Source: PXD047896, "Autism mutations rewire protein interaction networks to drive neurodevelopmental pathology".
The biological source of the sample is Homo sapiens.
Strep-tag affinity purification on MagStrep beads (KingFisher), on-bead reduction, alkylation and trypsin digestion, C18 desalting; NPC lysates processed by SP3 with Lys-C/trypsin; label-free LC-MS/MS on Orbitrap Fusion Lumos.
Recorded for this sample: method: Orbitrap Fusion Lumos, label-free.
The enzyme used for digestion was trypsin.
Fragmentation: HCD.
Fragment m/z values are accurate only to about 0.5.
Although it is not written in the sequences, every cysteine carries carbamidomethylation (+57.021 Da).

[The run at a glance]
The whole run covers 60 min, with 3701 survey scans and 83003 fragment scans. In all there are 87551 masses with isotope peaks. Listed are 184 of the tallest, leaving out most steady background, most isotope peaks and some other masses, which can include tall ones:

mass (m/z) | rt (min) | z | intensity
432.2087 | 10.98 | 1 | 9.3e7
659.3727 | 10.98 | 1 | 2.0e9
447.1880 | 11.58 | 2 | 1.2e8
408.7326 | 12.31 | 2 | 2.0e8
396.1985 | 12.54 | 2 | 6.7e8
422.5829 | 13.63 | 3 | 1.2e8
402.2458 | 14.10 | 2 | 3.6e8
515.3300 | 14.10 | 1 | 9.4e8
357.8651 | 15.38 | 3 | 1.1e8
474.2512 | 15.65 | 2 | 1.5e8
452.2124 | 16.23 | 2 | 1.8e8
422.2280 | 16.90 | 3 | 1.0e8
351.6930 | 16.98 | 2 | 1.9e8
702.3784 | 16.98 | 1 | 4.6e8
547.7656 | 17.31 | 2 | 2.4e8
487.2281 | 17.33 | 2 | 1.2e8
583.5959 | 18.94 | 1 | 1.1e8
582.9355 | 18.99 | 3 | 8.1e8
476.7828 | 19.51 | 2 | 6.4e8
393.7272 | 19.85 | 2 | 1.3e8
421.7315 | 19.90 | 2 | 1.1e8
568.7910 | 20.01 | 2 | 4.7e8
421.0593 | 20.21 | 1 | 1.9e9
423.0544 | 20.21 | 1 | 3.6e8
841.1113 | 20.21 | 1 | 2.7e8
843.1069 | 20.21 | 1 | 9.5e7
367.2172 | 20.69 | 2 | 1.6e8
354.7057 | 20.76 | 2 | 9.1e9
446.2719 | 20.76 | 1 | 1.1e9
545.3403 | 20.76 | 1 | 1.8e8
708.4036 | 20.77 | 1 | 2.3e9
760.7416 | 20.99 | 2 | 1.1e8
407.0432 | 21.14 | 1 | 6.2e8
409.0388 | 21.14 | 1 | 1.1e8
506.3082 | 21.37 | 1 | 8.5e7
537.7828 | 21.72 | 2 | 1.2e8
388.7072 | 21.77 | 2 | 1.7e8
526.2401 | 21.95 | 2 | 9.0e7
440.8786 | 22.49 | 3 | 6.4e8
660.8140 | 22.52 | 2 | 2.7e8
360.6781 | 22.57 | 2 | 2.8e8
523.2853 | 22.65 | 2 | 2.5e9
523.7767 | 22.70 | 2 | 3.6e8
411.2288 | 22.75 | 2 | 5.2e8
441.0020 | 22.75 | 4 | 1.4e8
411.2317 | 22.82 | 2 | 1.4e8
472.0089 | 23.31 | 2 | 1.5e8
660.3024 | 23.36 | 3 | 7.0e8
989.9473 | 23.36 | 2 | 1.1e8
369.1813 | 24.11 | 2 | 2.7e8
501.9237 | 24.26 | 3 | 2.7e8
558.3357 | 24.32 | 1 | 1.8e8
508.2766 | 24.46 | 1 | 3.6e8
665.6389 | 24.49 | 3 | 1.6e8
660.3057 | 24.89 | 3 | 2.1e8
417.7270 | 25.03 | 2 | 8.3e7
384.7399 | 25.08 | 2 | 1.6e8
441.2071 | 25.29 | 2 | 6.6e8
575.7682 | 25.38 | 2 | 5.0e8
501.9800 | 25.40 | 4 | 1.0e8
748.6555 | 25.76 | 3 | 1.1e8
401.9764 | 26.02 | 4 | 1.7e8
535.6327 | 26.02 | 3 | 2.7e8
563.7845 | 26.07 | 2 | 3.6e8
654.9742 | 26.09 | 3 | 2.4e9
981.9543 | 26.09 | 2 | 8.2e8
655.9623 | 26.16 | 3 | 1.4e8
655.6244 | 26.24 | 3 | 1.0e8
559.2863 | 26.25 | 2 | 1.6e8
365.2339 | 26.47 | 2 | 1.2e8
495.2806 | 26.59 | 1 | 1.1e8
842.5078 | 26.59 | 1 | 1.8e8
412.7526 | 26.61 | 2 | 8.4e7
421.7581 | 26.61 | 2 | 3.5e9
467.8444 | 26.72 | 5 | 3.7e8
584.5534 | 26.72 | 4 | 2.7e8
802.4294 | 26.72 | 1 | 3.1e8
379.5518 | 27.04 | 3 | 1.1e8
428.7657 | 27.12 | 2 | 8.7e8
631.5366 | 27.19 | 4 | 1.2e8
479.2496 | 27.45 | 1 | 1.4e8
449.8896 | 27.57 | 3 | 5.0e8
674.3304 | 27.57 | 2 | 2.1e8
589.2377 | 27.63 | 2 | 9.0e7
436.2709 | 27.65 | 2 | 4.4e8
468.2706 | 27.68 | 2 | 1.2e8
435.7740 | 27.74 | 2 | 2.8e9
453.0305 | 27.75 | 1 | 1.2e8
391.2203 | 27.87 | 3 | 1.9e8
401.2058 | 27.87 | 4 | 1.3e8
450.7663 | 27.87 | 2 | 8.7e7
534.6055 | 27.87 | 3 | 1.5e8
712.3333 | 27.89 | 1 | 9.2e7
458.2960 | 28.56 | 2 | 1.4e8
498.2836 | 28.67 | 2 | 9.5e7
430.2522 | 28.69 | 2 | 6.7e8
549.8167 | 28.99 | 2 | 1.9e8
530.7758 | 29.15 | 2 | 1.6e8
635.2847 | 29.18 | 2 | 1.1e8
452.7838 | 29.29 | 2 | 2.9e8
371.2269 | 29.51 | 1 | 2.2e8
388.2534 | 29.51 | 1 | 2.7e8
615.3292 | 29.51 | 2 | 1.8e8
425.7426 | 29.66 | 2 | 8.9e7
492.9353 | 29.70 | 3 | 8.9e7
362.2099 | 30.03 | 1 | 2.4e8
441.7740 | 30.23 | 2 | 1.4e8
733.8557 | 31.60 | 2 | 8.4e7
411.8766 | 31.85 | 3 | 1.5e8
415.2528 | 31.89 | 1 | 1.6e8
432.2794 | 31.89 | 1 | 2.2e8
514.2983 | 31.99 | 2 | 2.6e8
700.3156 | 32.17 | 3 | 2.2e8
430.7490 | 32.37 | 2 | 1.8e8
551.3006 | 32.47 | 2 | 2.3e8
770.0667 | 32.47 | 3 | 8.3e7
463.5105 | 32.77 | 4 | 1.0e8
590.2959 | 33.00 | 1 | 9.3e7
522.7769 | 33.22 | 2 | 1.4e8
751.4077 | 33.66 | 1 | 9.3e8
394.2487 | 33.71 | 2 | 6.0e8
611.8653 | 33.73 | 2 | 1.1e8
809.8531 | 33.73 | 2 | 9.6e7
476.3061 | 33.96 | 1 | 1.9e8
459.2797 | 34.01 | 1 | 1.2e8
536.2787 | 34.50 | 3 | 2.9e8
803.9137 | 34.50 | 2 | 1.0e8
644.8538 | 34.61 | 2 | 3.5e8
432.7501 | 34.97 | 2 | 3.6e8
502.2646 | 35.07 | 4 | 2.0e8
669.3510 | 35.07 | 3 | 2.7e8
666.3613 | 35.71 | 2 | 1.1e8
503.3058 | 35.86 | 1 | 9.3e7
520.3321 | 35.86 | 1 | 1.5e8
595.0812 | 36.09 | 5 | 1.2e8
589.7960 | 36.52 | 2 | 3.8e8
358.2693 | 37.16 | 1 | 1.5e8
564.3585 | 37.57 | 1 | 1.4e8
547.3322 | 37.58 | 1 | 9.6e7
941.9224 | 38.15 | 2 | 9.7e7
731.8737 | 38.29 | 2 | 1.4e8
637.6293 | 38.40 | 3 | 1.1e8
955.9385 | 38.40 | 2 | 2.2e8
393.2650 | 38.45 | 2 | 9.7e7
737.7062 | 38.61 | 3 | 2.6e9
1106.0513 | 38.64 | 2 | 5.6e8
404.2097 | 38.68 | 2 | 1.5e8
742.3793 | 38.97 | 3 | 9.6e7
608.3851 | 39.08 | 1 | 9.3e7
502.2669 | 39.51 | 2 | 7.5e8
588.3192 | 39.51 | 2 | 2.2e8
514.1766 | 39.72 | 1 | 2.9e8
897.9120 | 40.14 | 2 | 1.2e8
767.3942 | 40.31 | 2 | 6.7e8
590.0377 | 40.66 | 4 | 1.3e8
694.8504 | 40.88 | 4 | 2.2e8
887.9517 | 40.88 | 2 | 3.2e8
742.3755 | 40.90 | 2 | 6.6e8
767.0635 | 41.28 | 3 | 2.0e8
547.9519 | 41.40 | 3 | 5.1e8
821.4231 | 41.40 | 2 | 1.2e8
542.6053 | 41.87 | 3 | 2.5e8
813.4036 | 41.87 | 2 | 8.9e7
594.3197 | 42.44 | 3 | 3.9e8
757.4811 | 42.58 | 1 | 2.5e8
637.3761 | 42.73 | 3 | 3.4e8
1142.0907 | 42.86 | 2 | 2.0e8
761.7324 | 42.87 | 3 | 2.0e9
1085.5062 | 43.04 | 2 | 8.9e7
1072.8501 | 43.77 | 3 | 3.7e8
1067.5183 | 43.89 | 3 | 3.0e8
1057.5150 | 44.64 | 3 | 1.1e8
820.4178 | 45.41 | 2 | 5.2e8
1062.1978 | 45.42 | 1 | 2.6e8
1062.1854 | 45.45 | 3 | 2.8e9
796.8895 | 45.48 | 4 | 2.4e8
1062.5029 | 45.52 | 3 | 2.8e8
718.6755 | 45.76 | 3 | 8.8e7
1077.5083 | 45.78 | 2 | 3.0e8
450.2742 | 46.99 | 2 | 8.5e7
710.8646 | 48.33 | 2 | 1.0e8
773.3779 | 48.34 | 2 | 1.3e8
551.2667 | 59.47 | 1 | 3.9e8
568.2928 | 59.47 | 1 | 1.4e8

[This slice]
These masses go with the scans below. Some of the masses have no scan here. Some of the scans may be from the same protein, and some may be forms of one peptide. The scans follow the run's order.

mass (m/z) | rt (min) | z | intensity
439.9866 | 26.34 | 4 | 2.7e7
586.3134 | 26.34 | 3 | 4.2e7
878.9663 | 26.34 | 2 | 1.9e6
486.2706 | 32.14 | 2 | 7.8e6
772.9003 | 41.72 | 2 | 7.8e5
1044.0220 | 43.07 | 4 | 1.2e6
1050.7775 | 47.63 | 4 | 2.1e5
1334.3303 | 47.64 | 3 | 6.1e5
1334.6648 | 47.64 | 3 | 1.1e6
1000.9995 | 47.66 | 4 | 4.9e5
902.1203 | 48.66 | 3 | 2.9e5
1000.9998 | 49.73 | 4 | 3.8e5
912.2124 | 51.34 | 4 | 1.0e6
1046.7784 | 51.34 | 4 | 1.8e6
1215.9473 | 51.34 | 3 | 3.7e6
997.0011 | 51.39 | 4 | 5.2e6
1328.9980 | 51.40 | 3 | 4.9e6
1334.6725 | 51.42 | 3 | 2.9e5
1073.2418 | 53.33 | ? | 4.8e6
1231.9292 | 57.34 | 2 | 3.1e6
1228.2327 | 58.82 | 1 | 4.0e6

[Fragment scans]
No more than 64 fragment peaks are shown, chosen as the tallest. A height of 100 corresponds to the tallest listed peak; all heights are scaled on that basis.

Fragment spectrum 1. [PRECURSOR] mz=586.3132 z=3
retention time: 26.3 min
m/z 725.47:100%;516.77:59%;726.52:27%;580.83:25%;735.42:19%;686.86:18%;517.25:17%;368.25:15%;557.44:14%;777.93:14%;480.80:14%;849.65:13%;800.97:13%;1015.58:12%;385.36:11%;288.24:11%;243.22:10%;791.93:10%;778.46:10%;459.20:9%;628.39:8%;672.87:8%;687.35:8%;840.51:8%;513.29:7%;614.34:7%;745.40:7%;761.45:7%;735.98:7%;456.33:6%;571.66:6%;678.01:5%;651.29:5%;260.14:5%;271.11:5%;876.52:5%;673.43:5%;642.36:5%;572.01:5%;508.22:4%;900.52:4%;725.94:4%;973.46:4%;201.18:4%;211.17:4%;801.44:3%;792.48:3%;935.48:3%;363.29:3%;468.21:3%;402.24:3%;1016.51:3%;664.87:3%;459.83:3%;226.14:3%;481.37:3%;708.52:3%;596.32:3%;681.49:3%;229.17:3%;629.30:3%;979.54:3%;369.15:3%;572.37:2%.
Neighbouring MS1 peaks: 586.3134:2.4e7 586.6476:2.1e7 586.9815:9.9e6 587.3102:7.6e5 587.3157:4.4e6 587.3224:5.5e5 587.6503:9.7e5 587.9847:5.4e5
Best match: RMPQTFRDPATAPLR, probability 0.99
Fragment matches: 385.36 is y3 +PLR, 456.33 is y4 +A, 557.44 is y5 +T, 628.39 is y6 +A, 725.47 is y7 +P, 363.29 is y7 2+, 840.51 is y8 +D, 572.37 is y10 2+ +FR, 800.97 is y14 2+, 513.29 is b4, 614.34 is b5 +T, 761.45 is b6 +F, 459.20 is b7 2+ +R, 516.77 is b8 2+ +D, 979.54 is y9-NH3, 596.32 is b5-H2O, 900.52 is b7-NH3, 260.14 is a2, 288.24 is y2 or b2, 368.25 is b3-NH3 or y3-NH3, 686.86 is b12 2+ or y12 2+, 735.42 is y13 2+ or b13 2+, 791.93 is b14 2+ or y14-H2O 2+, 629.30 is y6 isotope

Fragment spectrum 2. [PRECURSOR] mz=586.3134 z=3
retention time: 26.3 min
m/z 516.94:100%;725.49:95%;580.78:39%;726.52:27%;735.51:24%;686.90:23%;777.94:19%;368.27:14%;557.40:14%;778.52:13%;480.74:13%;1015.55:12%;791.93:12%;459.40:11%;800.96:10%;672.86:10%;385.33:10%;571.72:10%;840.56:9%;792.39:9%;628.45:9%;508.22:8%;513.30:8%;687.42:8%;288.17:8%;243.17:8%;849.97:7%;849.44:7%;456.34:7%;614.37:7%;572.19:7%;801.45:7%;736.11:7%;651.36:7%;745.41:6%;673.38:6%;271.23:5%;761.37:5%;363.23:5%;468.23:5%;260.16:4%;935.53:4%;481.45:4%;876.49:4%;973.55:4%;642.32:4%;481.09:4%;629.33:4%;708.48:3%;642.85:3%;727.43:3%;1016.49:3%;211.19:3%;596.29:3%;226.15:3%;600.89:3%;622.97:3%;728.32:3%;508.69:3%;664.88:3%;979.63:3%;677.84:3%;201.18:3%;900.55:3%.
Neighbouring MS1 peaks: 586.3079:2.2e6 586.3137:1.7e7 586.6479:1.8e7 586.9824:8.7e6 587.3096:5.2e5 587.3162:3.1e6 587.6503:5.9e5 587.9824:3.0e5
The same precursor as scan 1 and at about the same time. Shared peaks include scan 1's y3, y4, y5, y6, y7, y7 2+, y8 and y14 2+.
Best match: RMPQTFRDPATAPLR, probability 0.99
Fragment matches: 385.33 is y3 +PLR, 456.34 is y4 +A, 557.40 is y5 +T, 628.45 is y6 +A, 725.49 is y7 +P, 363.23 is y7 2+, 840.56 is y8 +D, 622.97 is y11 2+ +TFR, 800.96 is y14 2+ +MPQ, 513.30 is b4, 614.37 is b5 +T, 761.37 is b6 +F, 459.40 is b7 2+ +R, 516.94 is b8 2+ +D, 600.89 is b10 2+ +PA, 651.36 is b11 2+ +T, 708.48 is y7-NH3, 979.63 is y9-NH3, 900.55 is b7-NH3, 1015.55 is b8-NH3, 260.16 is a2, 368.27 is b3-NH3 or y3-NH3, 686.90 is y12 2+ or b12 2+, 735.51 is y13 2+ or b13 2+, 791.93 is b14 2+ or y14-H2O 2+, 580.78 is p-H2O 3+, 629.33 is y6 isotope, 726.52 is y7 isotope, 1016.49 is b8-NH3 isotope

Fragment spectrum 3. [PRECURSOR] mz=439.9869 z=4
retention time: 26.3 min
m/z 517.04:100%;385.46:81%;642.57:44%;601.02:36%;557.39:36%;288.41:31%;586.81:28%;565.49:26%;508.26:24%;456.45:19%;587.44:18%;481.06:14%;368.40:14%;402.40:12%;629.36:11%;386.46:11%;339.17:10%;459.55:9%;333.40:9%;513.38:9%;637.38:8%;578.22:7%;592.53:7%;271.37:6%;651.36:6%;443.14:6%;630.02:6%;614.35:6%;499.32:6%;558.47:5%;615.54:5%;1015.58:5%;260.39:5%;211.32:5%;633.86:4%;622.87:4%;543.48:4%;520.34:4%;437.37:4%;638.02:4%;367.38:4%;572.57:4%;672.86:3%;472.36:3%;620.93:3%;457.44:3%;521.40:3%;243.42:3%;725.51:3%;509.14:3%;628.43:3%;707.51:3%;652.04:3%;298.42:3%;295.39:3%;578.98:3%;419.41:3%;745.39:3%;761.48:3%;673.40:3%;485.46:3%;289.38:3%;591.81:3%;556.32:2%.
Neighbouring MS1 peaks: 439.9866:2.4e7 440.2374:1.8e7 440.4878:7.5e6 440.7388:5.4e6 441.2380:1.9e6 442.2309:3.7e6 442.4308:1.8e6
The same neutral mass as scan 2, at another charge and at about the same time. Shared peaks include scan 2's b7 2+, b8 2+, b10 2+, y3, y4, y5, y6 and y7.
Best match: RMPQTFRDPATAPLR, probability 0.99
Fragment matches: 288.41 is y2 +LR, 385.46 is y3 +P, 456.45 is y4 +A, 557.39 is y5 +T, 628.43 is y6 +A, 725.51 is y7 +P, 572.57 is y10 2+ +FRD, 513.38 is b4, 761.48 is b6 +TF, 459.55 is b7 2+ +R, 517.04 is b8 2+ +D, 565.49 is b9 2+ +P, 601.02 is b10 2+ +A, 642.57 is b11-H2O 2+, 260.39 is a2, 368.40 is b3-NH3 or y3-NH3, 386.46 is y3 isotope, 457.44 is y4 isotope, 558.47 is y5 isotope

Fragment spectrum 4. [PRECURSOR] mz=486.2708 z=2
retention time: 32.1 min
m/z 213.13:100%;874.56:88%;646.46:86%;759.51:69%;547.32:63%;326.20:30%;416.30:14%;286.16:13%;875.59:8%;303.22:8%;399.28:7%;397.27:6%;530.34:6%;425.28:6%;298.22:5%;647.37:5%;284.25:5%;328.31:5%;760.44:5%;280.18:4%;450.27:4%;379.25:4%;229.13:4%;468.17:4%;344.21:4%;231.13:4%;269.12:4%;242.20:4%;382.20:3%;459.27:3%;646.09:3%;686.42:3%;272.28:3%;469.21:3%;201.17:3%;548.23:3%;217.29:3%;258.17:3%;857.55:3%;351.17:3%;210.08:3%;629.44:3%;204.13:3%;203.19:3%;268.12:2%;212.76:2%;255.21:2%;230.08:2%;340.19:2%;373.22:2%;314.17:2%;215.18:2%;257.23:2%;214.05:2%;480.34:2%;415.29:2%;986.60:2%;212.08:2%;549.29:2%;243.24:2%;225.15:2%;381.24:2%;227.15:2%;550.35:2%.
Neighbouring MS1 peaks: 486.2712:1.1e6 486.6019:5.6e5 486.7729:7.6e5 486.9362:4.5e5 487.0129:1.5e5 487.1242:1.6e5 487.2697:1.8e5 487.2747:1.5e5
Best match: PDIVMLQR, probability 0.99
Fragment matches: 303.22 is y2 +QR, 416.30 is y3 +L, 547.32 is y4 +M, 646.46 is y5 +V, 759.51 is y6 +I, 874.56 is y7 +D, 213.13 is b2 +PD, 326.20 is b3 +I, 425.28 is b4 +V, 286.16 is y2-NH3, 399.28 is y3-NH3, 530.34 is y4-NH3, 629.44 is y5-NH3, 857.55 is y7-NH3, 298.22 is a3, 397.27 is a4, 548.23 is y4 isotope, 647.37 is y5 isotope, 760.44 is y6 isotope, 875.59 is y7 isotope

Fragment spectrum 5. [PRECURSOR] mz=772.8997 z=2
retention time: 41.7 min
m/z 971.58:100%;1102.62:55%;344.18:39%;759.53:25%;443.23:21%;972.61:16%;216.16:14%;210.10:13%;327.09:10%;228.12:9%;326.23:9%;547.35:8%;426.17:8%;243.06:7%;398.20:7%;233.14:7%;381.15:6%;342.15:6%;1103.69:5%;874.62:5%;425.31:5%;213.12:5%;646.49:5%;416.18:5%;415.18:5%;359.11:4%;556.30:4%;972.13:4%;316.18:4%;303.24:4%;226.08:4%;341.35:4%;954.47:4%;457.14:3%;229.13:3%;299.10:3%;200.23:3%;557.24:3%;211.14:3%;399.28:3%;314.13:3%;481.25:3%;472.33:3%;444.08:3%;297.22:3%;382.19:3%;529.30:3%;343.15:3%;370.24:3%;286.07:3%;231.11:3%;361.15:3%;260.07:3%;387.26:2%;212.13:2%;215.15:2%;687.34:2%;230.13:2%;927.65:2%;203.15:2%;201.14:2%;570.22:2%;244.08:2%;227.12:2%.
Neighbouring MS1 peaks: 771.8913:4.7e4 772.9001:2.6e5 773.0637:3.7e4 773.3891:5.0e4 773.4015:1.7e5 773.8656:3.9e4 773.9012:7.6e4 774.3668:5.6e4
Against scan 4, the neutral mass is about 573.26 Da heavier. The peaks in common include scan 4's y2, y4, y5, y6 and y7.
Best match: TNQVMPDIVMLQR, probability 0.99
Fragment matches: 303.24 is y2 +QR, 547.35 is y4 +ML, 646.49 is y5 +V, 759.53 is y6 +I, 874.62 is y7 +D, 971.58 is y8 +P, 1102.62 is y9 +M, 216.16 is b2 +TN, 344.18 is b3 +Q, 443.23 is b4 +V, 529.30 is y4-H2O, 326.23 is b3-H2O, 327.09 is b3-NH3, 425.31 is b4-H2O, 426.17 is b4-NH3, 556.30 is b5-H2O, 316.18 is a3, 415.18 is a4, 444.08 is b4 isotope, 1103.69 is y9 isotope

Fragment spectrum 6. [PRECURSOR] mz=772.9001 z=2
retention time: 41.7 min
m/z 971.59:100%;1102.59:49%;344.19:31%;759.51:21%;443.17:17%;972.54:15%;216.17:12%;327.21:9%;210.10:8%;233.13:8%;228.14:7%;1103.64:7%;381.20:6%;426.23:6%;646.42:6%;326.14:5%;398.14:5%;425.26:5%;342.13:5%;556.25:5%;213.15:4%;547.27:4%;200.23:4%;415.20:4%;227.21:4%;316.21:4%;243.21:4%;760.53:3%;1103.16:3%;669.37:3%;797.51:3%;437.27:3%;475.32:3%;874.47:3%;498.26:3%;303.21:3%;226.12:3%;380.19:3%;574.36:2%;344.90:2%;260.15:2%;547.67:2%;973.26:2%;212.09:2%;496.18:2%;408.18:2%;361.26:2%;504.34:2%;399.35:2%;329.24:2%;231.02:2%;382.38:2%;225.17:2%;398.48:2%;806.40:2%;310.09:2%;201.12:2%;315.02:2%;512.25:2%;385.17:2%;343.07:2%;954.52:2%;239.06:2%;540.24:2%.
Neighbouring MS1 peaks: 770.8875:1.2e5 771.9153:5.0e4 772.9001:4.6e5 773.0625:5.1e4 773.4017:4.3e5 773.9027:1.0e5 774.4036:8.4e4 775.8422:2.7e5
The same precursor as scan 5 and at about the same time. Shared peaks include that scan's b4, y2, y4, y5, y6, y7, y8 and y9.
Best match: TNQVMPDIVMLQR, probability 0.99
Fragment matches: 303.21 is y2 +QR, 547.27 is y4 +ML, 646.42 is y5 +V, 759.51 is y6 +I, 874.47 is y7 +D, 971.59 is y8 +P, 1102.59 is y9 +M, 216.17 is b2 +TN, 344.19 is b3 +Q, 443.17 is b4 +V, 574.36 is b5 +M, 326.14 is b3-H2O, 327.21 is b3-NH3, 425.26 is b4-H2O, 426.23 is b4-NH3, 556.25 is b5-H2O, 316.21 is a3, 415.20 is a4, 760.53 is y6 isotope, 972.54 is y8 isotope

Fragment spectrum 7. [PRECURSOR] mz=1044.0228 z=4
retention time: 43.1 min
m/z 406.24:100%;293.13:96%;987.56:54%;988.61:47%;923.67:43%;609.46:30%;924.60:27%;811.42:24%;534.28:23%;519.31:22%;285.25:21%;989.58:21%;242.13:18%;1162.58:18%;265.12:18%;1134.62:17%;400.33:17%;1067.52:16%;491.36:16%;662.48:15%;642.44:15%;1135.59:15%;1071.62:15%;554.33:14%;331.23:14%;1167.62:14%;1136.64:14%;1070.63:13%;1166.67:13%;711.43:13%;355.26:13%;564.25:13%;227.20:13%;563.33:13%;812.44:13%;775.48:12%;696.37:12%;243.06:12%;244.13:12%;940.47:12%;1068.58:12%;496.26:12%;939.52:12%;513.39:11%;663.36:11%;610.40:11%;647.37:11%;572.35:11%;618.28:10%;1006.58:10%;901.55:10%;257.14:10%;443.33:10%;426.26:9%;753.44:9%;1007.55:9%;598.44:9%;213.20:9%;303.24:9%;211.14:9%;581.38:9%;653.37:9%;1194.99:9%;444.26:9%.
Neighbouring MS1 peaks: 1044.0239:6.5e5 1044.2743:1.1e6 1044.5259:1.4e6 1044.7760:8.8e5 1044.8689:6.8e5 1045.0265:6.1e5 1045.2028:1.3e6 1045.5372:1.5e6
Best match: RQPNISDQQVSALSYSDQIQQPLTNQVM[+15.9949]PDIVM[+15.9949]LQR, probability 0.90
Fragment matches: 303.24 is y2 +QR, 563.33 is y4 +M[+15.9949]L, 662.48 is y5 +V, 775.48 is y6 +I, 987.56 is y8 +PD, 1134.62 is y9 +M[+15.9949], 285.25 is b2 +RQ, 496.26 is b4 +PN, 609.46 is b5 +I, 696.37 is b6 +S, 811.42 is b7 +D, 406.24 is b7 2+, 939.52 is b8 +Q, 1067.52 is b9 +Q, 534.28 is b9 2+, 1166.67 is b10 +V, 257.14 is a2, 581.38 is a5, 610.40 is b5 isotope, 812.44 is b7 isotope, 1068.58 is b9 isotope, 1135.59 is y9 isotope

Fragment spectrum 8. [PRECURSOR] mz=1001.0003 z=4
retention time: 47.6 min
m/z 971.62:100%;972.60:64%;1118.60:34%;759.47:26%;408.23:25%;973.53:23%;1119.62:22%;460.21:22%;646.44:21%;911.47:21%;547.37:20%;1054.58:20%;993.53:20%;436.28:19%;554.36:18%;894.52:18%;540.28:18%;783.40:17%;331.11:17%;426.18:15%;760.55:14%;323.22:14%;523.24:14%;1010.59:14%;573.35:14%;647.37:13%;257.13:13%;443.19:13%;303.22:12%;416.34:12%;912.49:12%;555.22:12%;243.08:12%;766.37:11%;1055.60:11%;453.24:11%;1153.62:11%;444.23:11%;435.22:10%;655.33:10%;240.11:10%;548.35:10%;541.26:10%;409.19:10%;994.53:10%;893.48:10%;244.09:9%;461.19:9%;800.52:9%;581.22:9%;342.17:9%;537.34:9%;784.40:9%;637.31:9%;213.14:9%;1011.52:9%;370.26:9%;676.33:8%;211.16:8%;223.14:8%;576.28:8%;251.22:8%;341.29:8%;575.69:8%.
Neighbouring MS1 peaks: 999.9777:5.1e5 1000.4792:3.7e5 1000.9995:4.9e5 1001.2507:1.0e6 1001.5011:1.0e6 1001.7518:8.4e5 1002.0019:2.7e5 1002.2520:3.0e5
Compared with scan 6, this peptide measures about 2456.19 Da heavier. Recurring here: that scan's y2, y4, y5, y6 and y8.
Best match: QPNISDQQVSALSYSDQIQQPLTNQVM[+15.9949]PDIVMLQR, probability 0.90
Fragment matches: 303.22 is y2 +QR, 416.34 is y3 +L, 547.37 is y4 +M, 646.44 is y5 +V, 759.47 is y6 +I, 971.62 is y8 +PD, 1118.60 is y9 +M[+15.9949], 453.24 is b4, 540.28 is b5 +S, 655.33 is b6 +D, 783.40 is b7 +Q, 911.47 is b8 +Q, 1010.59 is b9 +V, 323.22 is b3-NH3, 436.28 is b4-NH3, 637.31 is b6-H2O, 893.48 is b8-H2O, 993.53 is b9-NH3, 766.37 is b7-NH3 or b14 2+, 760.55 is y6 isotope, 784.40 is b7 isotope, 912.49 is b8 isotope, 972.60 is y8 isotope, 994.53 is b9-NH3 isotope, 1011.52 is b9 isotope, 1119.62 is y9 isotope

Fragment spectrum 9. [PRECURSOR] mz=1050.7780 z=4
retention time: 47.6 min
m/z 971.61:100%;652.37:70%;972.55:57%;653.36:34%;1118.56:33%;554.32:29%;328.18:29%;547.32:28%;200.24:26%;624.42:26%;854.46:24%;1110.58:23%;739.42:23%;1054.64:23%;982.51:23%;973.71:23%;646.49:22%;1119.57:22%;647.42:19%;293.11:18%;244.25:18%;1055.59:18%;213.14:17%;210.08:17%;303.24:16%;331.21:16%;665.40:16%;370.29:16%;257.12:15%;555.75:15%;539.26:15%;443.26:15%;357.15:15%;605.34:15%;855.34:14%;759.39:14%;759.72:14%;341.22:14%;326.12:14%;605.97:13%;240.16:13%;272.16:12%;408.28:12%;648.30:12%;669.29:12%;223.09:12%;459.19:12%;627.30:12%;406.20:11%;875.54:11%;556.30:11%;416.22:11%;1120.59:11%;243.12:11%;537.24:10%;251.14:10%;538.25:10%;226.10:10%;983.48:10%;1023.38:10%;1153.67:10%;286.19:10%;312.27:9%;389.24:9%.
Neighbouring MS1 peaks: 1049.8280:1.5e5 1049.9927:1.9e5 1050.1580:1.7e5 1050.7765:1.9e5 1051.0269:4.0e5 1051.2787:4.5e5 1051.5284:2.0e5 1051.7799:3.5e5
Best match: [+43.0058]-RQPNISDQQVSALSYSDQIQQPLTNQVM[+15.9949]PDIVMLQR, probability 0.40; or other, probability 0.60
Fragment matches: 303.24 is y2 +QR, 416.22 is y3 +L, 547.32 is y4 +M, 646.49 is y5 +V, 759.39 is y6 +I, 971.61 is y8 +PD, 1118.56 is y9 +M[+15.9949], 200.24 is b1 +[+43.0058]-R, 328.18 is b2 +Q, 213.14 is b3 2+ +P, 539.26 is b4 +N, 652.37 is b5 +I, 739.42 is b6 +S, 370.29 is b6 2+, 854.46 is b7 +D, 982.51 is b8 +Q, 1110.58 is b9 +Q, 605.34 is b10 2+ +V, 286.19 is y2-NH3, 408.28 is b3-NH3, 624.42 is a5, 653.36 is b5 isotope, 855.34 is b7 isotope, 972.55 is y8 isotope, 983.48 is b8 isotope, 1119.57 is y9 isotope

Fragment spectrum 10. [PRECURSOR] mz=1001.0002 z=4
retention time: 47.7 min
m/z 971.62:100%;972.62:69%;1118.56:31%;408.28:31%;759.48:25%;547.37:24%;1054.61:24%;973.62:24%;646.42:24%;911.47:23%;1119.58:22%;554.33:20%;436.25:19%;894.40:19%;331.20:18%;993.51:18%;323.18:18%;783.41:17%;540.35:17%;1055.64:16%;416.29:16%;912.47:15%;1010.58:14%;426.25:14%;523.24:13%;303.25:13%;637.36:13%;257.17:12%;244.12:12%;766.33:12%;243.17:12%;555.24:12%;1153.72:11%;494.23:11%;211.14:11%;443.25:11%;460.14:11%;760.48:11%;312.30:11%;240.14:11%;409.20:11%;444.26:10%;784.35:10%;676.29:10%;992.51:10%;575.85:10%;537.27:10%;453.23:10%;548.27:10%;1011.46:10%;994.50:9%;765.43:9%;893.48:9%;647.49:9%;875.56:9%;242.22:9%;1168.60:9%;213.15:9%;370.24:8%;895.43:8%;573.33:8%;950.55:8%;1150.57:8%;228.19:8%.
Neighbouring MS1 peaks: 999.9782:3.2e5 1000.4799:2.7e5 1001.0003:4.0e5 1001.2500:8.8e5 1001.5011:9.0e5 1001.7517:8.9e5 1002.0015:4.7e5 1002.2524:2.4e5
The same precursor as scan 8 and at about the same time. The peaks in common include that scan's b9, y2, y3, y4, y5, y6, y8 and y9.
Best match: QPNISDQQVSALSYSDQIQQPLTNQVM[+15.9949]PDIVMLQR, probability 0.90
Fragment matches: 303.25 is y2 +QR, 416.29 is y3 +L, 547.37 is y4 +M, 646.42 is y5 +V, 759.48 is y6 +I, 971.62 is y8 +PD, 1118.56 is y9 +M[+15.9949], 453.23 is b4, 540.35 is b5 +S, 783.41 is b7 +DQ, 911.47 is b8 +Q, 1010.58 is b9 +V, 1168.60 is b11 +SA, 323.18 is b3-NH3, 436.25 is b4-NH3, 637.36 is b6-H2O, 765.43 is b7-H2O, 766.33 is b7-NH3, 893.48 is b8-H2O, 894.40 is b8-NH3, 992.51 is b9-H2O, 993.51 is b9-NH3, 1150.57 is b11-H2O, 312.30 is a3, 548.27 is y4 isotope, 647.49 is y5 isotope, 760.48 is y6 isotope, 784.35 is b7 isotope, 895.43 is b8-NH3 isotope, 912.47 is b8 isotope, 972.62 is y8 isotope, 994.50 is b9-NH3 isotope, 1011.46 is b9 isotope, 1119.58 is y9 isotope

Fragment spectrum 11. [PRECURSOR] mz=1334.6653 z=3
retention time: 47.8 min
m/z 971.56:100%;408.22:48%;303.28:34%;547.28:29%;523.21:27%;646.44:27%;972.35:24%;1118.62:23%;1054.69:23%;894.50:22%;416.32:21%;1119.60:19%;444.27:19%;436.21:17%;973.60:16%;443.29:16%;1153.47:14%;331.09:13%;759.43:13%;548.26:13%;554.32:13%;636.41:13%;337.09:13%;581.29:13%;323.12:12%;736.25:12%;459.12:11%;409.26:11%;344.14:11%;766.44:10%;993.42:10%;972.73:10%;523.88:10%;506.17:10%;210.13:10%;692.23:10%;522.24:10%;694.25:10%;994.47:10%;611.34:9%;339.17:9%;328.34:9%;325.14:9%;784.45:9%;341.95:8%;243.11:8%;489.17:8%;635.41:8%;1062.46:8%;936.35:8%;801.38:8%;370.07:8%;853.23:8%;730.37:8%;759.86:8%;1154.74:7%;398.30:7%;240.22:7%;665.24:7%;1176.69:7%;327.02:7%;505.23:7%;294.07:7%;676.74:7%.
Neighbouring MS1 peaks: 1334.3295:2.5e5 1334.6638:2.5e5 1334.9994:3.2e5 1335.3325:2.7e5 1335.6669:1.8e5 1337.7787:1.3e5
Best match: QPNISDQQVSALSYSDQIQQPLTNQVM[+15.9949]PDIVMLQR with an M+1 precursor, probability 0.40; or QPNISDQ[+0.9840]QVSALSYSDQIQQPLTNQVM[+15.9949]PDIVMLQR, probability 0.10; or other, probability 0.50
Fragment matches, taking the likeliest candidate: 303.28 is y2 +QR, 416.32 is y3 +L, 547.28 is y4 +M, 646.44 is y5 +V, 759.43 is y6 +I, 971.56 is y8 +PD, 1118.62 is y9 +M[+15.9949], 730.37 is y12 2+ +NQV, 398.30 is y3-H2O, 522.24 is b5-H2O, 766.44 is b7-NH3 or b14 2+, 548.26 is y4 isotope, 1119.60 is y9 isotope

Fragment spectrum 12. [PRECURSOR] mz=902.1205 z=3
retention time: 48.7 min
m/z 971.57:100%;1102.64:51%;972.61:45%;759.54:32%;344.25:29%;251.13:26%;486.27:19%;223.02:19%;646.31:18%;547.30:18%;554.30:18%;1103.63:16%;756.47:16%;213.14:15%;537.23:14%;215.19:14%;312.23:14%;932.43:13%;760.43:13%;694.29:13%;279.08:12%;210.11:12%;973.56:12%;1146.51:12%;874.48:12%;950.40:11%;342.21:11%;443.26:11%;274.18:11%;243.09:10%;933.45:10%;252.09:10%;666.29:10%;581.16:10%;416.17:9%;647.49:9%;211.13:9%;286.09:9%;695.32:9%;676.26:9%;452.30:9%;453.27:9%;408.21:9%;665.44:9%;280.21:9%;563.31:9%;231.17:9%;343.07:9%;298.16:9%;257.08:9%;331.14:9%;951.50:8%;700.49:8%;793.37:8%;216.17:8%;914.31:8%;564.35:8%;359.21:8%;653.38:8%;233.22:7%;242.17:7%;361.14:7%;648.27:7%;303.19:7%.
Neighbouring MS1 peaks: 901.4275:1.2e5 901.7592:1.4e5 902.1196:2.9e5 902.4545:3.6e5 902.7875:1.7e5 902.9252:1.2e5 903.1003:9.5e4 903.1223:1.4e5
Against scan 6, this peptide measures about 1159.55 Da heavier. Recurring here: that scan's y2, y4, y5, y6, y7, y8 and y9.
Best match: SYSDQIQQPLTNQVMPDIVMLQR, probability 0.99
Fragment matches: 303.19 is y2 +QR, 416.17 is y3 +L, 547.30 is y4 +M, 274.18 is y4 2+, 646.31 is y5 +V, 759.54 is y6 +I, 874.48 is y7 +D, 971.57 is y8 +P, 486.27 is y8 2+, 1102.64 is y9 +M, 665.44 is y11 2+ +QV, 251.13 is b2 +SY, 581.16 is b5 +SDQ, 694.29 is b6 +I, 950.40 is b8 +QQ, 233.22 is b2-H2O, 676.26 is b6-H2O, 932.43 is b8-H2O, 666.29 is a6, 647.49 is y5 isotope, 760.43 is y6 isotope, 951.50 is b8 isotope, 972.61 is y8 isotope, 1103.63 is y9 isotope

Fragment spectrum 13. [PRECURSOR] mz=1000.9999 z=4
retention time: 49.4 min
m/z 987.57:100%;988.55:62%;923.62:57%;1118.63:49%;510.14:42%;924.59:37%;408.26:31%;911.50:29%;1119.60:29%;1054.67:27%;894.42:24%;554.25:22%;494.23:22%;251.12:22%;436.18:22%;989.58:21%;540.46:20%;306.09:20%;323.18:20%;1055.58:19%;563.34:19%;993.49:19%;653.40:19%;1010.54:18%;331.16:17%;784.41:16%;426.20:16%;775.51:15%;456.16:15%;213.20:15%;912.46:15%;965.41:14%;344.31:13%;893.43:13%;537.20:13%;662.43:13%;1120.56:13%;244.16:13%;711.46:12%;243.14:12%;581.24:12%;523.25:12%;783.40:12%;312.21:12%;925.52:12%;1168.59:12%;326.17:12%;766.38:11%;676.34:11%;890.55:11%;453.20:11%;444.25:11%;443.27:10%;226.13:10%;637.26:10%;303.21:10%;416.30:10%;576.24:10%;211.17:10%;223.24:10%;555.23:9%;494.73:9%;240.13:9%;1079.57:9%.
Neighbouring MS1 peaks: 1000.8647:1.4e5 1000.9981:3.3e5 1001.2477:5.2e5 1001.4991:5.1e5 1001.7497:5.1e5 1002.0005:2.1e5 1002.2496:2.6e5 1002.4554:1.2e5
Same precursor as scan 10, but 2 min later. A modification may sit on another residue here, which would move the fragments between the two sites. Shared peaks include scan 10's b4, b7, b8, b9, b11, y2, y3 and y9.
Best match: QPNISDQQVSALSYSDQIQQPLTNQVMPDIVM[+15.9949]LQR, probability 0.90
Fragment matches: 303.21 is y2 +QR, 416.30 is y3 +L, 563.34 is y4 +M[+15.9949], 662.43 is y5 +V, 775.51 is y6 +I, 890.55 is y7 +D, 987.57 is y8 +P, 1118.63 is y9 +M, 226.13 is b2 +QP, 453.20 is b4 +NI, 783.40 is b7 +SDQ, 911.50 is b8 +Q, 1010.54 is b9 +V, 1168.59 is b11 +SA, 323.18 is b3-NH3, 523.25 is b5-NH3, 893.43 is b8-H2O, 894.42 is b8-NH3, 993.49 is b9-NH3, 1079.57 is b10-H2O, 312.21 is a3, 766.38 is b7-NH3 or b14 2+, 912.46 is b8 isotope, 988.55 is y8 isotope, 1119.60 is y9 isotope

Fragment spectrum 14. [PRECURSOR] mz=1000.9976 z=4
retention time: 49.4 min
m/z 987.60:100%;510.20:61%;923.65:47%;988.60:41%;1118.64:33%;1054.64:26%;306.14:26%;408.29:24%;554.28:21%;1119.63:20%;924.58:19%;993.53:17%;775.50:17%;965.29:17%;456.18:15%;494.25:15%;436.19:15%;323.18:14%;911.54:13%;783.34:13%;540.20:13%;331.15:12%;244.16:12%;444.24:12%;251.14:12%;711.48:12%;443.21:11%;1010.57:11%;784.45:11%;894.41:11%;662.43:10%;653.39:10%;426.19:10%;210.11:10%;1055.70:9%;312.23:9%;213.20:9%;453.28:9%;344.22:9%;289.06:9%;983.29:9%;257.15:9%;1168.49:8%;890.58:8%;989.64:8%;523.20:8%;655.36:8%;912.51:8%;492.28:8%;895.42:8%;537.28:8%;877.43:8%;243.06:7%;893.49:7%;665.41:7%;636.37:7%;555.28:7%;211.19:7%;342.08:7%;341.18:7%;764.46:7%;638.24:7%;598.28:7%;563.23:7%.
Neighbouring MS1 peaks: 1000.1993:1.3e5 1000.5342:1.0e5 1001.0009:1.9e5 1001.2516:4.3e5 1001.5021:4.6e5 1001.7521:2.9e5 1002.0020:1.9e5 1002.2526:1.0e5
The same precursor as scan 13 and at about the same time. The peaks in common include scan 13's b9, b11, y4, y5, y6, y7, y8 and y9.
Best match: QPNISDQQVSALSYSDQIQQPLTNQVMPDIVM[+15.9949]LQR, probability 0.90
Fragment matches: 563.23 is y4, 662.43 is y5 +V, 775.50 is y6 +I, 890.58 is y7 +D, 987.60 is y8 +P, 1118.64 is y9 +M, 453.28 is b4, 540.20 is b5 +S, 655.36 is b6 +D, 783.34 is b7 +Q, 911.54 is b8 +Q, 1010.57 is b9 +V, 1168.49 is b11 +SA, 323.18 is b3-NH3, 436.19 is b4-NH3, 638.24 is b6-NH3, 893.49 is b8-H2O, 894.41 is b8-NH3, 993.53 is b9-NH3, 312.23 is a3, 895.42 is b8-NH3 isotope, 912.51 is b8 isotope, 988.60 is y8 isotope, 1119.63 is y9 isotope

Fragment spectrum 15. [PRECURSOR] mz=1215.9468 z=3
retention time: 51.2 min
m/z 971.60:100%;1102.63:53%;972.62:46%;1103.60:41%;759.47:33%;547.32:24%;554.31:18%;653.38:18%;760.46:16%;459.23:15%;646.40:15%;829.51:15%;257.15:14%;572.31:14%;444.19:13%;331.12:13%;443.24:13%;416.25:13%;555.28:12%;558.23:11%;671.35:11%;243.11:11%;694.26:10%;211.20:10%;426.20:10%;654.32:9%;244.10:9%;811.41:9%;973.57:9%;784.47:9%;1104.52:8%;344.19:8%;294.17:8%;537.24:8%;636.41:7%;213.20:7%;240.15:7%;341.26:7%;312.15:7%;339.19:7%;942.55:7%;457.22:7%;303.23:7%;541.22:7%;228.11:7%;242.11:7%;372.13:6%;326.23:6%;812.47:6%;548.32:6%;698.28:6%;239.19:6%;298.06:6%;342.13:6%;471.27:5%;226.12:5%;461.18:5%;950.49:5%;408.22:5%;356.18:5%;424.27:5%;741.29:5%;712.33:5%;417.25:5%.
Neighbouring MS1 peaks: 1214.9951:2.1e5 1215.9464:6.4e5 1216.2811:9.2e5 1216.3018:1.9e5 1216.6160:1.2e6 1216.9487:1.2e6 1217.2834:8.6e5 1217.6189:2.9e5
Compared with scan 12, this peptide measures about 941.48 Da heavier. The peaks in common include that scan's y2, y3, y4, y5, y6, y8 and y9.
Best match: ISDQQVSALSYSDQIQQPLTNQVMPDIVMLQR, probability 0.90
Fragment matches: 303.23 is y2 +QR, 416.25 is y3 +L, 547.32 is y4 +M, 646.40 is y5 +V, 759.47 is y6 +I, 971.60 is y8 +PD, 1102.63 is y9 +M, 444.19 is b4, 572.31 is b5 +Q, 671.35 is b6 +V, 942.55 is b9 +SAL, 426.20 is b4-H2O, 554.31 is b5-H2O, 653.38 is b6-H2O, 811.41 is b8-H2O, 829.51 is b8 or y14 2+, 417.25 is y3 isotope, 548.32 is y4 isotope, 760.46 is y6 isotope, 972.62 is y8 isotope, 1103.60 is y9 isotope

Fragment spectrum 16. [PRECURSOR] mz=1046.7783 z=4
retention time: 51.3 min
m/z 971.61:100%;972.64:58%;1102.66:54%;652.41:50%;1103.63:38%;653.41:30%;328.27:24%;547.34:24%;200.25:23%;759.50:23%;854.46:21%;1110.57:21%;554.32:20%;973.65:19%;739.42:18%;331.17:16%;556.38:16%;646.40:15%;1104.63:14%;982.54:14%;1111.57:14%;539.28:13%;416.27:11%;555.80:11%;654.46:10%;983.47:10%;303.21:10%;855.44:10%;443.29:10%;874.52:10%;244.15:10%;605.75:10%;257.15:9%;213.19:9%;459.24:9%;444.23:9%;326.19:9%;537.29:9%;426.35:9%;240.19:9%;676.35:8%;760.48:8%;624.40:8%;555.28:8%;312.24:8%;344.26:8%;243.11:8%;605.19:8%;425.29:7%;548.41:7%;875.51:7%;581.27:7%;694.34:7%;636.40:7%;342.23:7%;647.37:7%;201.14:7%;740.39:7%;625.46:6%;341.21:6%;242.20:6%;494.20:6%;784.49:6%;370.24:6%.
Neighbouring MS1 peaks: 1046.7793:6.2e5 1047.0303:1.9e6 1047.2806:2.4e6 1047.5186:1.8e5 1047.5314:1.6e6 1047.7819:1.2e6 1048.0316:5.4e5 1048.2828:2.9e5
Relative to scan 15, this peptide measures about 538.27 Da heavier. The two peak together, so the shorter may have broken off the longer in the ion source. Shared peaks include that scan's y2, y3, y4, y5, y6, y8 and y9. Moved by the same mass: scan 15's b4 to 982.54 (b8 here), b5 to 1110.57 (b9 here).
Best match: [+43.0058]-RQPNISDQQVSALSYSDQIQQPLTNQVMPDIVMLQR, probability 0.90
Fragment matches: 303.21 is y2 +QR, 416.27 is y3 +L, 547.34 is y4 +M, 646.40 is y5 +V, 759.50 is y6 +I, 874.52 is y7 +D, 971.61 is y8 +P, 1102.66 is y9 +M, 200.25 is b1 +[+43.0058]-R, 328.27 is b2 +Q, 425.29 is b3 +P, 213.19 is b3 2+, 539.28 is b4 +N, 652.41 is b5 +I, 739.42 is b6 +S, 370.24 is b6 2+, 854.46 is b7 +D, 982.54 is b8 +Q, 1110.57 is b9 +Q, 555.80 is b9 2+, 784.49 is b14 2+, 624.40 is a5, 548.41 is y4 isotope, 647.37 is y5 isotope, 740.39 is b6 isotope, 760.48 is y6 isotope, 855.44 is b7 isotope, 875.51 is y7 isotope, 972.64 is y8 isotope, 983.47 is b8 isotope, 1103.63 is y9 isotope, 1111.57 is b9 isotope

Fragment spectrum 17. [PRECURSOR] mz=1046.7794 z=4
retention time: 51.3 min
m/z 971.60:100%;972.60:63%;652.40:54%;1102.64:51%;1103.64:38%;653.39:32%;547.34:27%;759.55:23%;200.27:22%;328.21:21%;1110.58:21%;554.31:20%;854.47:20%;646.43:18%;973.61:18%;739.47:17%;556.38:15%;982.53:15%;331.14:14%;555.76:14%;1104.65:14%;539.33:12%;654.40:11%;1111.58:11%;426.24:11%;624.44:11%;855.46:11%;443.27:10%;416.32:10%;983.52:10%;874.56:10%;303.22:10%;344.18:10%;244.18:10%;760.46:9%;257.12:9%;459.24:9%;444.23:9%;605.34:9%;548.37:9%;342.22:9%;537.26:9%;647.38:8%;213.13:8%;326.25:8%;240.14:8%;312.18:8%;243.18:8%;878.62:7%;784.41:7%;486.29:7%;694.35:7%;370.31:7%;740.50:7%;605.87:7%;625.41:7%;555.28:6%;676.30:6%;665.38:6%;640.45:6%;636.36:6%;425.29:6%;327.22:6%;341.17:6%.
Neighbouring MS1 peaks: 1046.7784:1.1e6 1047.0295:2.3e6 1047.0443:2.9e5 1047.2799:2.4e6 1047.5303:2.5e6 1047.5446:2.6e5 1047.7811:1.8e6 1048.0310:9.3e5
The same precursor as scan 16 and at about the same time. Recurring here: that scan's y2, y3, y4, y5, y6, y7, y8 and y9.
Best match: [+43.0058]-RQPNISDQQVSALSYSDQIQQPLTNQVMPDIVMLQR, probability 0.90
Fragment matches: 303.22 is y2 +QR, 416.32 is y3 +L, 547.34 is y4 +M, 646.43 is y5 +V, 759.55 is y6 +I, 874.56 is y7 +D, 971.60 is y8 +P, 486.29 is y8 2+, 1102.64 is y9 +M, 665.38 is y11 2+ +QV, 200.27 is b1 +[+43.0058]-R, 328.21 is b2 +Q, 425.29 is b3 +P, 213.13 is b3 2+, 539.33 is b4 +N, 652.40 is b5 +I, 739.47 is b6 +S, 370.31 is b6 2+, 854.47 is b7 +D, 982.53 is b8 +Q, 1110.58 is b9 +Q, 555.76 is b9 2+, 605.34 is b10 2+ +V, 784.41 is b14 2+, 624.44 is a5, 548.37 is y4 isotope, 647.38 is y5 isotope, 740.50 is b6 isotope, 760.46 is y6 isotope, 855.46 is b7 isotope, 972.60 is y8 isotope, 983.52 is b8 isotope, 1103.64 is y9 isotope, 1111.58 is b9 isotope

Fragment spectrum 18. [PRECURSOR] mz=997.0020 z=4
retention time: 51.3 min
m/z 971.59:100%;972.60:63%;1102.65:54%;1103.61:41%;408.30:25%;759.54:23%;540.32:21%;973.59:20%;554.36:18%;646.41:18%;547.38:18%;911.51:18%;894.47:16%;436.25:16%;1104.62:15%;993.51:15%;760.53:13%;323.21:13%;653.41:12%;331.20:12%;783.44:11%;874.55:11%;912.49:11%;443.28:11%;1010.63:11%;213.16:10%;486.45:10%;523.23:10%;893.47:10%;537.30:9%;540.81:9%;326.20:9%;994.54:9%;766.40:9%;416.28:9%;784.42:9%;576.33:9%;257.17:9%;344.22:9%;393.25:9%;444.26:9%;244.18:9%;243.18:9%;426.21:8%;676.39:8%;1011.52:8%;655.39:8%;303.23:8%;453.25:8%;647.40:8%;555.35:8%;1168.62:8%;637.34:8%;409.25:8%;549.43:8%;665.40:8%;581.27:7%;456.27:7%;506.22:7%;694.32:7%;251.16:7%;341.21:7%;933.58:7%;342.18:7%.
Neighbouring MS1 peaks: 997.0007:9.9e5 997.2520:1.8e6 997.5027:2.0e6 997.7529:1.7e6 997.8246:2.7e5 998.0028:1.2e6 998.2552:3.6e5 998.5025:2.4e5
Against scan 14, this peptide measures about 15.98 Da lighter. Shared peaks include that scan's b4, b5, b6, b7, b8, b9 and b11. Shifted by that mass: scan 14's y4 to 547.38, y5 to 646.41, y6 to 759.54, y7 to 874.55, y8 to 971.59.
Best match: QPNISDQQVSALSYSDQIQQPLTNQVMPDIVMLQR, probability 0.90
Fragment matches: 303.23 is y2 +QR, 416.28 is y3 +L, 547.38 is y4 +M, 646.41 is y5 +V, 759.54 is y6 +I, 874.55 is y7 +D, 971.59 is y8 +P, 486.45 is y8 2+, 1102.65 is y9 +M, 665.40 is y11 2+ +QV, 453.25 is b4, 540.32 is b5 +S, 655.39 is b6 +D, 783.44 is b7 +Q, 911.51 is b8 +Q, 456.27 is b8 2+, 1010.63 is b9 +V, 549.43 is b10 2+ +S, 1168.62 is b11 +A, 323.21 is b3-NH3, 436.25 is b4-NH3, 637.34 is b6-H2O, 893.47 is b8-H2O, 894.47 is b8-NH3, 993.51 is b9-NH3, 766.40 is b7-NH3 or b14 2+, 647.40 is y5 isotope, 760.53 is y6 isotope, 912.49 is b8 isotope, 972.60 is y8 isotope, 994.54 is b9-NH3 isotope, 1011.52 is b9 isotope, 1103.61 is y9 isotope

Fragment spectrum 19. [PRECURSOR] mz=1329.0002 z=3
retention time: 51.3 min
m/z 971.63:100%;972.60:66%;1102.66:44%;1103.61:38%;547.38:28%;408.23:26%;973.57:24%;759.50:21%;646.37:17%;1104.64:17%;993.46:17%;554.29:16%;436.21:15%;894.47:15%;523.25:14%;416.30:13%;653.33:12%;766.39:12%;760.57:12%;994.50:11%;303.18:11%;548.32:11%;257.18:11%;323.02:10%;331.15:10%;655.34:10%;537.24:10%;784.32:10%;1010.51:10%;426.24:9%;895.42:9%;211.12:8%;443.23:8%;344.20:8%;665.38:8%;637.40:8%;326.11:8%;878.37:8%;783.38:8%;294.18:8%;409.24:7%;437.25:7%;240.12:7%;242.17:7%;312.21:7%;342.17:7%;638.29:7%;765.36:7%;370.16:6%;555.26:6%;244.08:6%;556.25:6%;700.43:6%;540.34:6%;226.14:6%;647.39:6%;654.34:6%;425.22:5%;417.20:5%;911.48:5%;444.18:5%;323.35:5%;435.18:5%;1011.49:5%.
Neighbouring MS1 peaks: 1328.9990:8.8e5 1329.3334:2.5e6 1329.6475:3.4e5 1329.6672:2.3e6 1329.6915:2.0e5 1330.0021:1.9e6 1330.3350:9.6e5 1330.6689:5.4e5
The same neutral mass as scan 18, in a different charge state and at about the same time. The peaks in common include that scan's y2, y3, y4, y5, y6, y8, y9 and y11 2+.
Best match: QPNISDQQVSALSYSDQIQQPLTNQVMPDIVMLQR, probability 0.90
Fragment matches: 303.18 is y2 +QR, 416.30 is y3 +L, 547.38 is y4 +M, 646.37 is y5 +V, 759.50 is y6 +I, 971.63 is y8 +PD, 1102.66 is y9 +M, 665.38 is y11 2+ +QV, 226.14 is b2 +QP, 540.34 is b5 +NIS, 655.34 is b6 +D, 783.38 is b7 +Q, 911.48 is b8 +Q, 1010.51 is b9 +V, 435.18 is b4-H2O, 436.21 is b4-NH3, 523.25 is b5-NH3, 637.40 is b6-H2O, 765.36 is b7-H2O, 894.47 is b8-NH3, 993.46 is b9-NH3, 312.21 is a3, 766.39 is b7-NH3 or b14 2+, 548.32 is y4 isotope, 647.39 is y5 isotope, 760.57 is y6 isotope, 895.42 is b8-NH3 isotope, 972.60 is y8 isotope, 994.50 is b9-NH3 isotope, 1011.49 is b9 isotope, 1103.61 is y9 isotope

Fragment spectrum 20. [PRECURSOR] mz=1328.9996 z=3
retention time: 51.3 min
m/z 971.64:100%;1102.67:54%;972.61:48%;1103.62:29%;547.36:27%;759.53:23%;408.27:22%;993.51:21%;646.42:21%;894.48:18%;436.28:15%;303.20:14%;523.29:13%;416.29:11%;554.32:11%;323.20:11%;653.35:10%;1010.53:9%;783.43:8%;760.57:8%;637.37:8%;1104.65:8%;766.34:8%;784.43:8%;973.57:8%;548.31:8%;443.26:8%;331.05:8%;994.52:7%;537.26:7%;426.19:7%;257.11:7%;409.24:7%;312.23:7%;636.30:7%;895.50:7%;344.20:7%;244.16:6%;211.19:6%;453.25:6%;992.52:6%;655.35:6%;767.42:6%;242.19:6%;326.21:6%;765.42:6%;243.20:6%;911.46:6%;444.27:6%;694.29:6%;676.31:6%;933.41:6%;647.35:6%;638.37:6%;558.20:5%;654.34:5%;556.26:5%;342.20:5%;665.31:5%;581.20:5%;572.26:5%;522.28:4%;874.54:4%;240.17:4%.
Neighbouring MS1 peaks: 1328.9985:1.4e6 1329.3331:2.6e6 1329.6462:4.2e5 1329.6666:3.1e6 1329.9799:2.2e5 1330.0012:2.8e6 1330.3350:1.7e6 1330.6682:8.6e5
Same precursor as scan 19 and at about the same time. Shared peaks include scan 19's b9, y2, y3, y4, y5, y6, y8 and y9.
Best match: QPNISDQQVSALSYSDQIQQPLTNQVMPDIVMLQR, probability 0.90
Fragment matches: 303.20 is y2 +QR, 416.29 is y3 +L, 547.36 is y4 +M, 646.42 is y5 +V, 759.53 is y6 +I, 874.54 is y7 +D, 971.64 is y8 +P, 1102.67 is y9 +M, 453.25 is b4, 655.35 is b6 +SD, 783.43 is b7 +Q, 911.46 is b8 +Q, 1010.53 is b9 +V, 323.20 is b3-NH3, 436.28 is b4-NH3, 522.28 is b5-H2O, 523.29 is b5-NH3, 637.37 is b6-H2O, 765.42 is b7-H2O, 766.34 is b7-NH3, 894.48 is b8-NH3, 992.52 is b9-H2O, 993.51 is b9-NH3, 312.23 is a3, 548.31 is y4 isotope, 647.35 is y5 isotope, 760.57 is y6 isotope, 895.50 is b8-NH3 isotope, 972.61 is y8 isotope, 994.52 is b9-NH3 isotope, 1103.62 is y9 isotope

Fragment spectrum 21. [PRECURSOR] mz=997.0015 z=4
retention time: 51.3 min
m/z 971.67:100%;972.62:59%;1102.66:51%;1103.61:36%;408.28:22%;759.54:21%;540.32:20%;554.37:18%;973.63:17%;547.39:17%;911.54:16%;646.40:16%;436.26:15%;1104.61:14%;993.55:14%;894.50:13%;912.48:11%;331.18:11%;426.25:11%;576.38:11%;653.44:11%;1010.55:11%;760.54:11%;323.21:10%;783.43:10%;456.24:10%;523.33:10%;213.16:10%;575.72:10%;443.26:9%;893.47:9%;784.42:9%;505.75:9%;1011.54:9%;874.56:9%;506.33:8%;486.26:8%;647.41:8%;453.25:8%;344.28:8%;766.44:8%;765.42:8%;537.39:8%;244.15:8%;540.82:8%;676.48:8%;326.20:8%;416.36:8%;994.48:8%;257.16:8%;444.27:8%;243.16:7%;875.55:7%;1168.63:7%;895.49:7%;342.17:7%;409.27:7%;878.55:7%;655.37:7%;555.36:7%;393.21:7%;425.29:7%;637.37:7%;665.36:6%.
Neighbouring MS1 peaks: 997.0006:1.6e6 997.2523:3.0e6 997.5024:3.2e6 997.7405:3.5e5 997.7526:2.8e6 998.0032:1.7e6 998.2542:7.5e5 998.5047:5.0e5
The same neutral mass as scan 20, at another charge and at about the same time. The peaks in common include scan 20's b9, y3, y4, y5, y6, y7, y8 and y9.
Best match: QPNISDQQVSALSYSDQIQQPLTNQVMPDIVMLQR, probability 0.90
Fragment matches: 416.36 is y3 +LQR, 547.39 is y4 +M, 646.40 is y5 +V, 759.54 is y6 +I, 874.56 is y7 +D, 971.67 is y8 +P, 1102.66 is y9 +M, 665.36 is y11 2+ +QV, 453.25 is b4, 540.32 is b5 +S, 655.37 is b6 +D, 783.43 is b7 +Q, 911.54 is b8 +Q, 1010.55 is b9 +V, 1168.63 is b11 +SA, 323.21 is b3-NH3, 436.26 is b4-NH3, 523.33 is b5-NH3, 637.37 is b6-H2O, 765.42 is b7-H2O, 893.47 is b8-H2O, 894.50 is b8-NH3, 993.55 is b9-NH3, 425.29 is a4, 766.44 is b7-NH3 or b14 2+, 647.41 is y5 isotope, 760.54 is y6 isotope, 895.49 is b8-NH3 isotope, 912.48 is b8 isotope, 972.62 is y8 isotope, 994.48 is b9-NH3 isotope, 1011.54 is b9 isotope, 1103.61 is y9 isotope

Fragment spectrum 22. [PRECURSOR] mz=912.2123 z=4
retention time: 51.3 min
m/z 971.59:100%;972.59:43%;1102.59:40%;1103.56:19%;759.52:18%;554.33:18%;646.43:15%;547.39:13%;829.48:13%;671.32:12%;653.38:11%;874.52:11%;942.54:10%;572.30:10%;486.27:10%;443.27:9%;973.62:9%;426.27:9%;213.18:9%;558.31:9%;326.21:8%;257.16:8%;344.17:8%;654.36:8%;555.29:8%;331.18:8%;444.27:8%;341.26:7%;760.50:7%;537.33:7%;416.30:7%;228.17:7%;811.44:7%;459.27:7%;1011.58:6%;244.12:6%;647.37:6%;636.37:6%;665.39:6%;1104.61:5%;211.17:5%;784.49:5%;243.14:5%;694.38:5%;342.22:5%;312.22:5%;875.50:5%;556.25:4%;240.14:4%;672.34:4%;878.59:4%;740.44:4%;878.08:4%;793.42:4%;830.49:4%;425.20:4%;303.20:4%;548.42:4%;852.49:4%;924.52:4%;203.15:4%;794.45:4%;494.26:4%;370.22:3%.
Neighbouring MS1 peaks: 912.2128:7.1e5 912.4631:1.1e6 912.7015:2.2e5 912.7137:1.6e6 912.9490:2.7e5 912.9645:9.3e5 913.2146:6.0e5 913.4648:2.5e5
Same neutral mass as scan 15, at another charge and at about the same time. The peaks in common include scan 15's b9, y2, y3, y4, y5, y6, y8 and y9.
Best match: ISDQQVSALSYSDQIQQPLTNQVMPDIVMLQR, probability 0.90
Fragment matches: 303.20 is y2 +QR, 416.30 is y3 +L, 547.39 is y4 +M, 646.43 is y5 +V, 759.52 is y6 +I, 874.52 is y7 +D, 971.59 is y8 +P, 486.27 is y8 2+, 1102.59 is y9 +M, 665.39 is y11 2+ +QV, 878.08 is y15 2+, 572.30 is b5, 671.32 is b6 +V, 829.48 is b8 +SA, 942.54 is b9 +L, 426.27 is b4-H2O, 554.33 is b5-H2O, 653.38 is b6-H2O, 740.44 is b7-H2O, 811.44 is b8-H2O, 924.52 is b9-H2O, 1011.58 is b10-H2O, 548.42 is y4 isotope, 647.37 is y5 isotope, 672.34 is b6 isotope, 760.50 is y6 isotope, 830.49 is b8 isotope, 875.50 is y7 isotope, 972.59 is y8 isotope, 1103.56 is y9 isotope

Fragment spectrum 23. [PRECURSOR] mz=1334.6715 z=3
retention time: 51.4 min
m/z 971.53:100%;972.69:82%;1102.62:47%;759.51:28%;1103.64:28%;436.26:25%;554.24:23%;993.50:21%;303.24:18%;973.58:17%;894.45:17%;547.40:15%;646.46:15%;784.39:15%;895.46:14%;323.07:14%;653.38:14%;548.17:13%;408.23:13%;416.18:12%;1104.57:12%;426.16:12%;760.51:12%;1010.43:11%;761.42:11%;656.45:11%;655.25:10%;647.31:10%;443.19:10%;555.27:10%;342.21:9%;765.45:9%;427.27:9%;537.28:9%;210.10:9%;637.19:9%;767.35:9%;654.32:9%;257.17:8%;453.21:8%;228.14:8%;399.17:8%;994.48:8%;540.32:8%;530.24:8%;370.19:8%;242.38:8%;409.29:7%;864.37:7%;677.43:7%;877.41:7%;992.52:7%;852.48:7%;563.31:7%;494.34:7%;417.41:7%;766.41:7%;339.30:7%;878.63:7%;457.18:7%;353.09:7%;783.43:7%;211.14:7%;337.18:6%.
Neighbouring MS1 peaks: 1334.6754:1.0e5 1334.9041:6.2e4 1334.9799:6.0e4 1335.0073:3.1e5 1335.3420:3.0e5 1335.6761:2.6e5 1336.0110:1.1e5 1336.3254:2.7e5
Best match: QPNISDQQVSALSYSDQIQQP[+15.9949]LTNQVMPDIVMLQR with an M+1 precursor, probability 0.50; or QPNISDQQVSALSYSDQIQQPLTNQVM[+15.9949]PDIVMLQR with an M+1 precursor, probability 0.35; or other, probability 0.15
Fragment matches, taking the likeliest candidate: 303.24 is y2 +QR, 416.18 is y3 +L, 547.40 is y4 +M, 646.46 is y5 +V, 759.51 is y6 +I, 971.53 is y8 +PD, 1102.62 is y9 +M, 453.21 is b4, 540.32 is b5 +S, 655.25 is b6 +D, 783.43 is b7 +Q, 1010.43 is b9 +QV, 530.24 is y4-NH3, 436.26 is b4-NH3, 765.45 is b7-H2O, 894.45 is b8-NH3, 992.52 is b9-H2O, 993.50 is b9-NH3, 760.51 is y6 isotope, 994.48 is b9-NH3 isotope, 1103.64 is y9 isotope

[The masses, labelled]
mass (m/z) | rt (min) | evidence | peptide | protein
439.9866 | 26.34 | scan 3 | RMPQTFRDPATAPLR | DYRK1A
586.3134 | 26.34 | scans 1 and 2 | RMPQTFRDPATAPLR | DYRK1A
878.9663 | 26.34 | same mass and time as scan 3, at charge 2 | RMPQTFRDPATAPLR | DYRK1A
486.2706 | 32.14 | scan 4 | PDIVMLQR | DYRK1A
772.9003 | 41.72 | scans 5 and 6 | TNQVMPDIVMLQR | DYRK1A
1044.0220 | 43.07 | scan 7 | RQPNISDQQVSALSYSDQIQQPLTNQVM[+15.9949]PDIVM[+15.9949]LQR | DYRK1A
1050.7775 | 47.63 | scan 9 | [+43.0058]-RQPNISDQQVSALSYSDQIQQPLTNQVM[+15.9949]PDIVMLQR (only a guess) | DYRK1A, if the peptide is right
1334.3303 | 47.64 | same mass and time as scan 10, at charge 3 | QPNISDQQVSALSYSDQIQQPLTNQVM[+15.9949]PDIVMLQR | DYRK1A
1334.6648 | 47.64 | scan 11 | QPNISDQQVSALSYSDQIQQPLTNQVM[+15.9949]PDIVMLQR with an M+1 precursor (only a guess) | DYRK1A, if the peptide is right
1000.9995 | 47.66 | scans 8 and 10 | QPNISDQQVSALSYSDQIQQPLTNQVM[+15.9949]PDIVMLQR | DYRK1A
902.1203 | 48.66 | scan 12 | SYSDQIQQPLTNQVMPDIVMLQR | DYRK1A
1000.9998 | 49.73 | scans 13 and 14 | QPNISDQQVSALSYSDQIQQPLTNQVMPDIVM[+15.9949]LQR | DYRK1A
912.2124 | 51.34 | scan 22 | ISDQQVSALSYSDQIQQPLTNQVMPDIVMLQR | DYRK1A
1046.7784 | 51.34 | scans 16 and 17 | [+43.0058]-RQPNISDQQVSALSYSDQIQQPLTNQVMPDIVMLQR | DYRK1A
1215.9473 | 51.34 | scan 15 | ISDQQVSALSYSDQIQQPLTNQVMPDIVMLQR | DYRK1A
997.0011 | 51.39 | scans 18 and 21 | QPNISDQQVSALSYSDQIQQPLTNQVMPDIVMLQR | DYRK1A
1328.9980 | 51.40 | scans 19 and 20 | QPNISDQQVSALSYSDQIQQPLTNQVMPDIVMLQR | DYRK1A
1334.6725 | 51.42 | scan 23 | QPNISDQQVSALSYSDQIQQP[+15.9949]LTNQVMPDIVMLQR with an M+1 precursor (site uncertain) | DYRK1A
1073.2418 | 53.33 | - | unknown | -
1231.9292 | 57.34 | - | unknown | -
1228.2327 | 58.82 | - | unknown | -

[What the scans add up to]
- Scans 1, 2, 3, 4, 5, 6, 7, 8, 10, 12, 13, 14, 15, 16, 17, 18, 19, 20, 21, 22 and 23: 7 peptides of Dual specificity tyrosine-phosphorylation-regulated kinase 1A (DYRK1A, Q13627). These scans cover residues 44-94 of its 763 residues. Scans 9 and 11 may belong here too.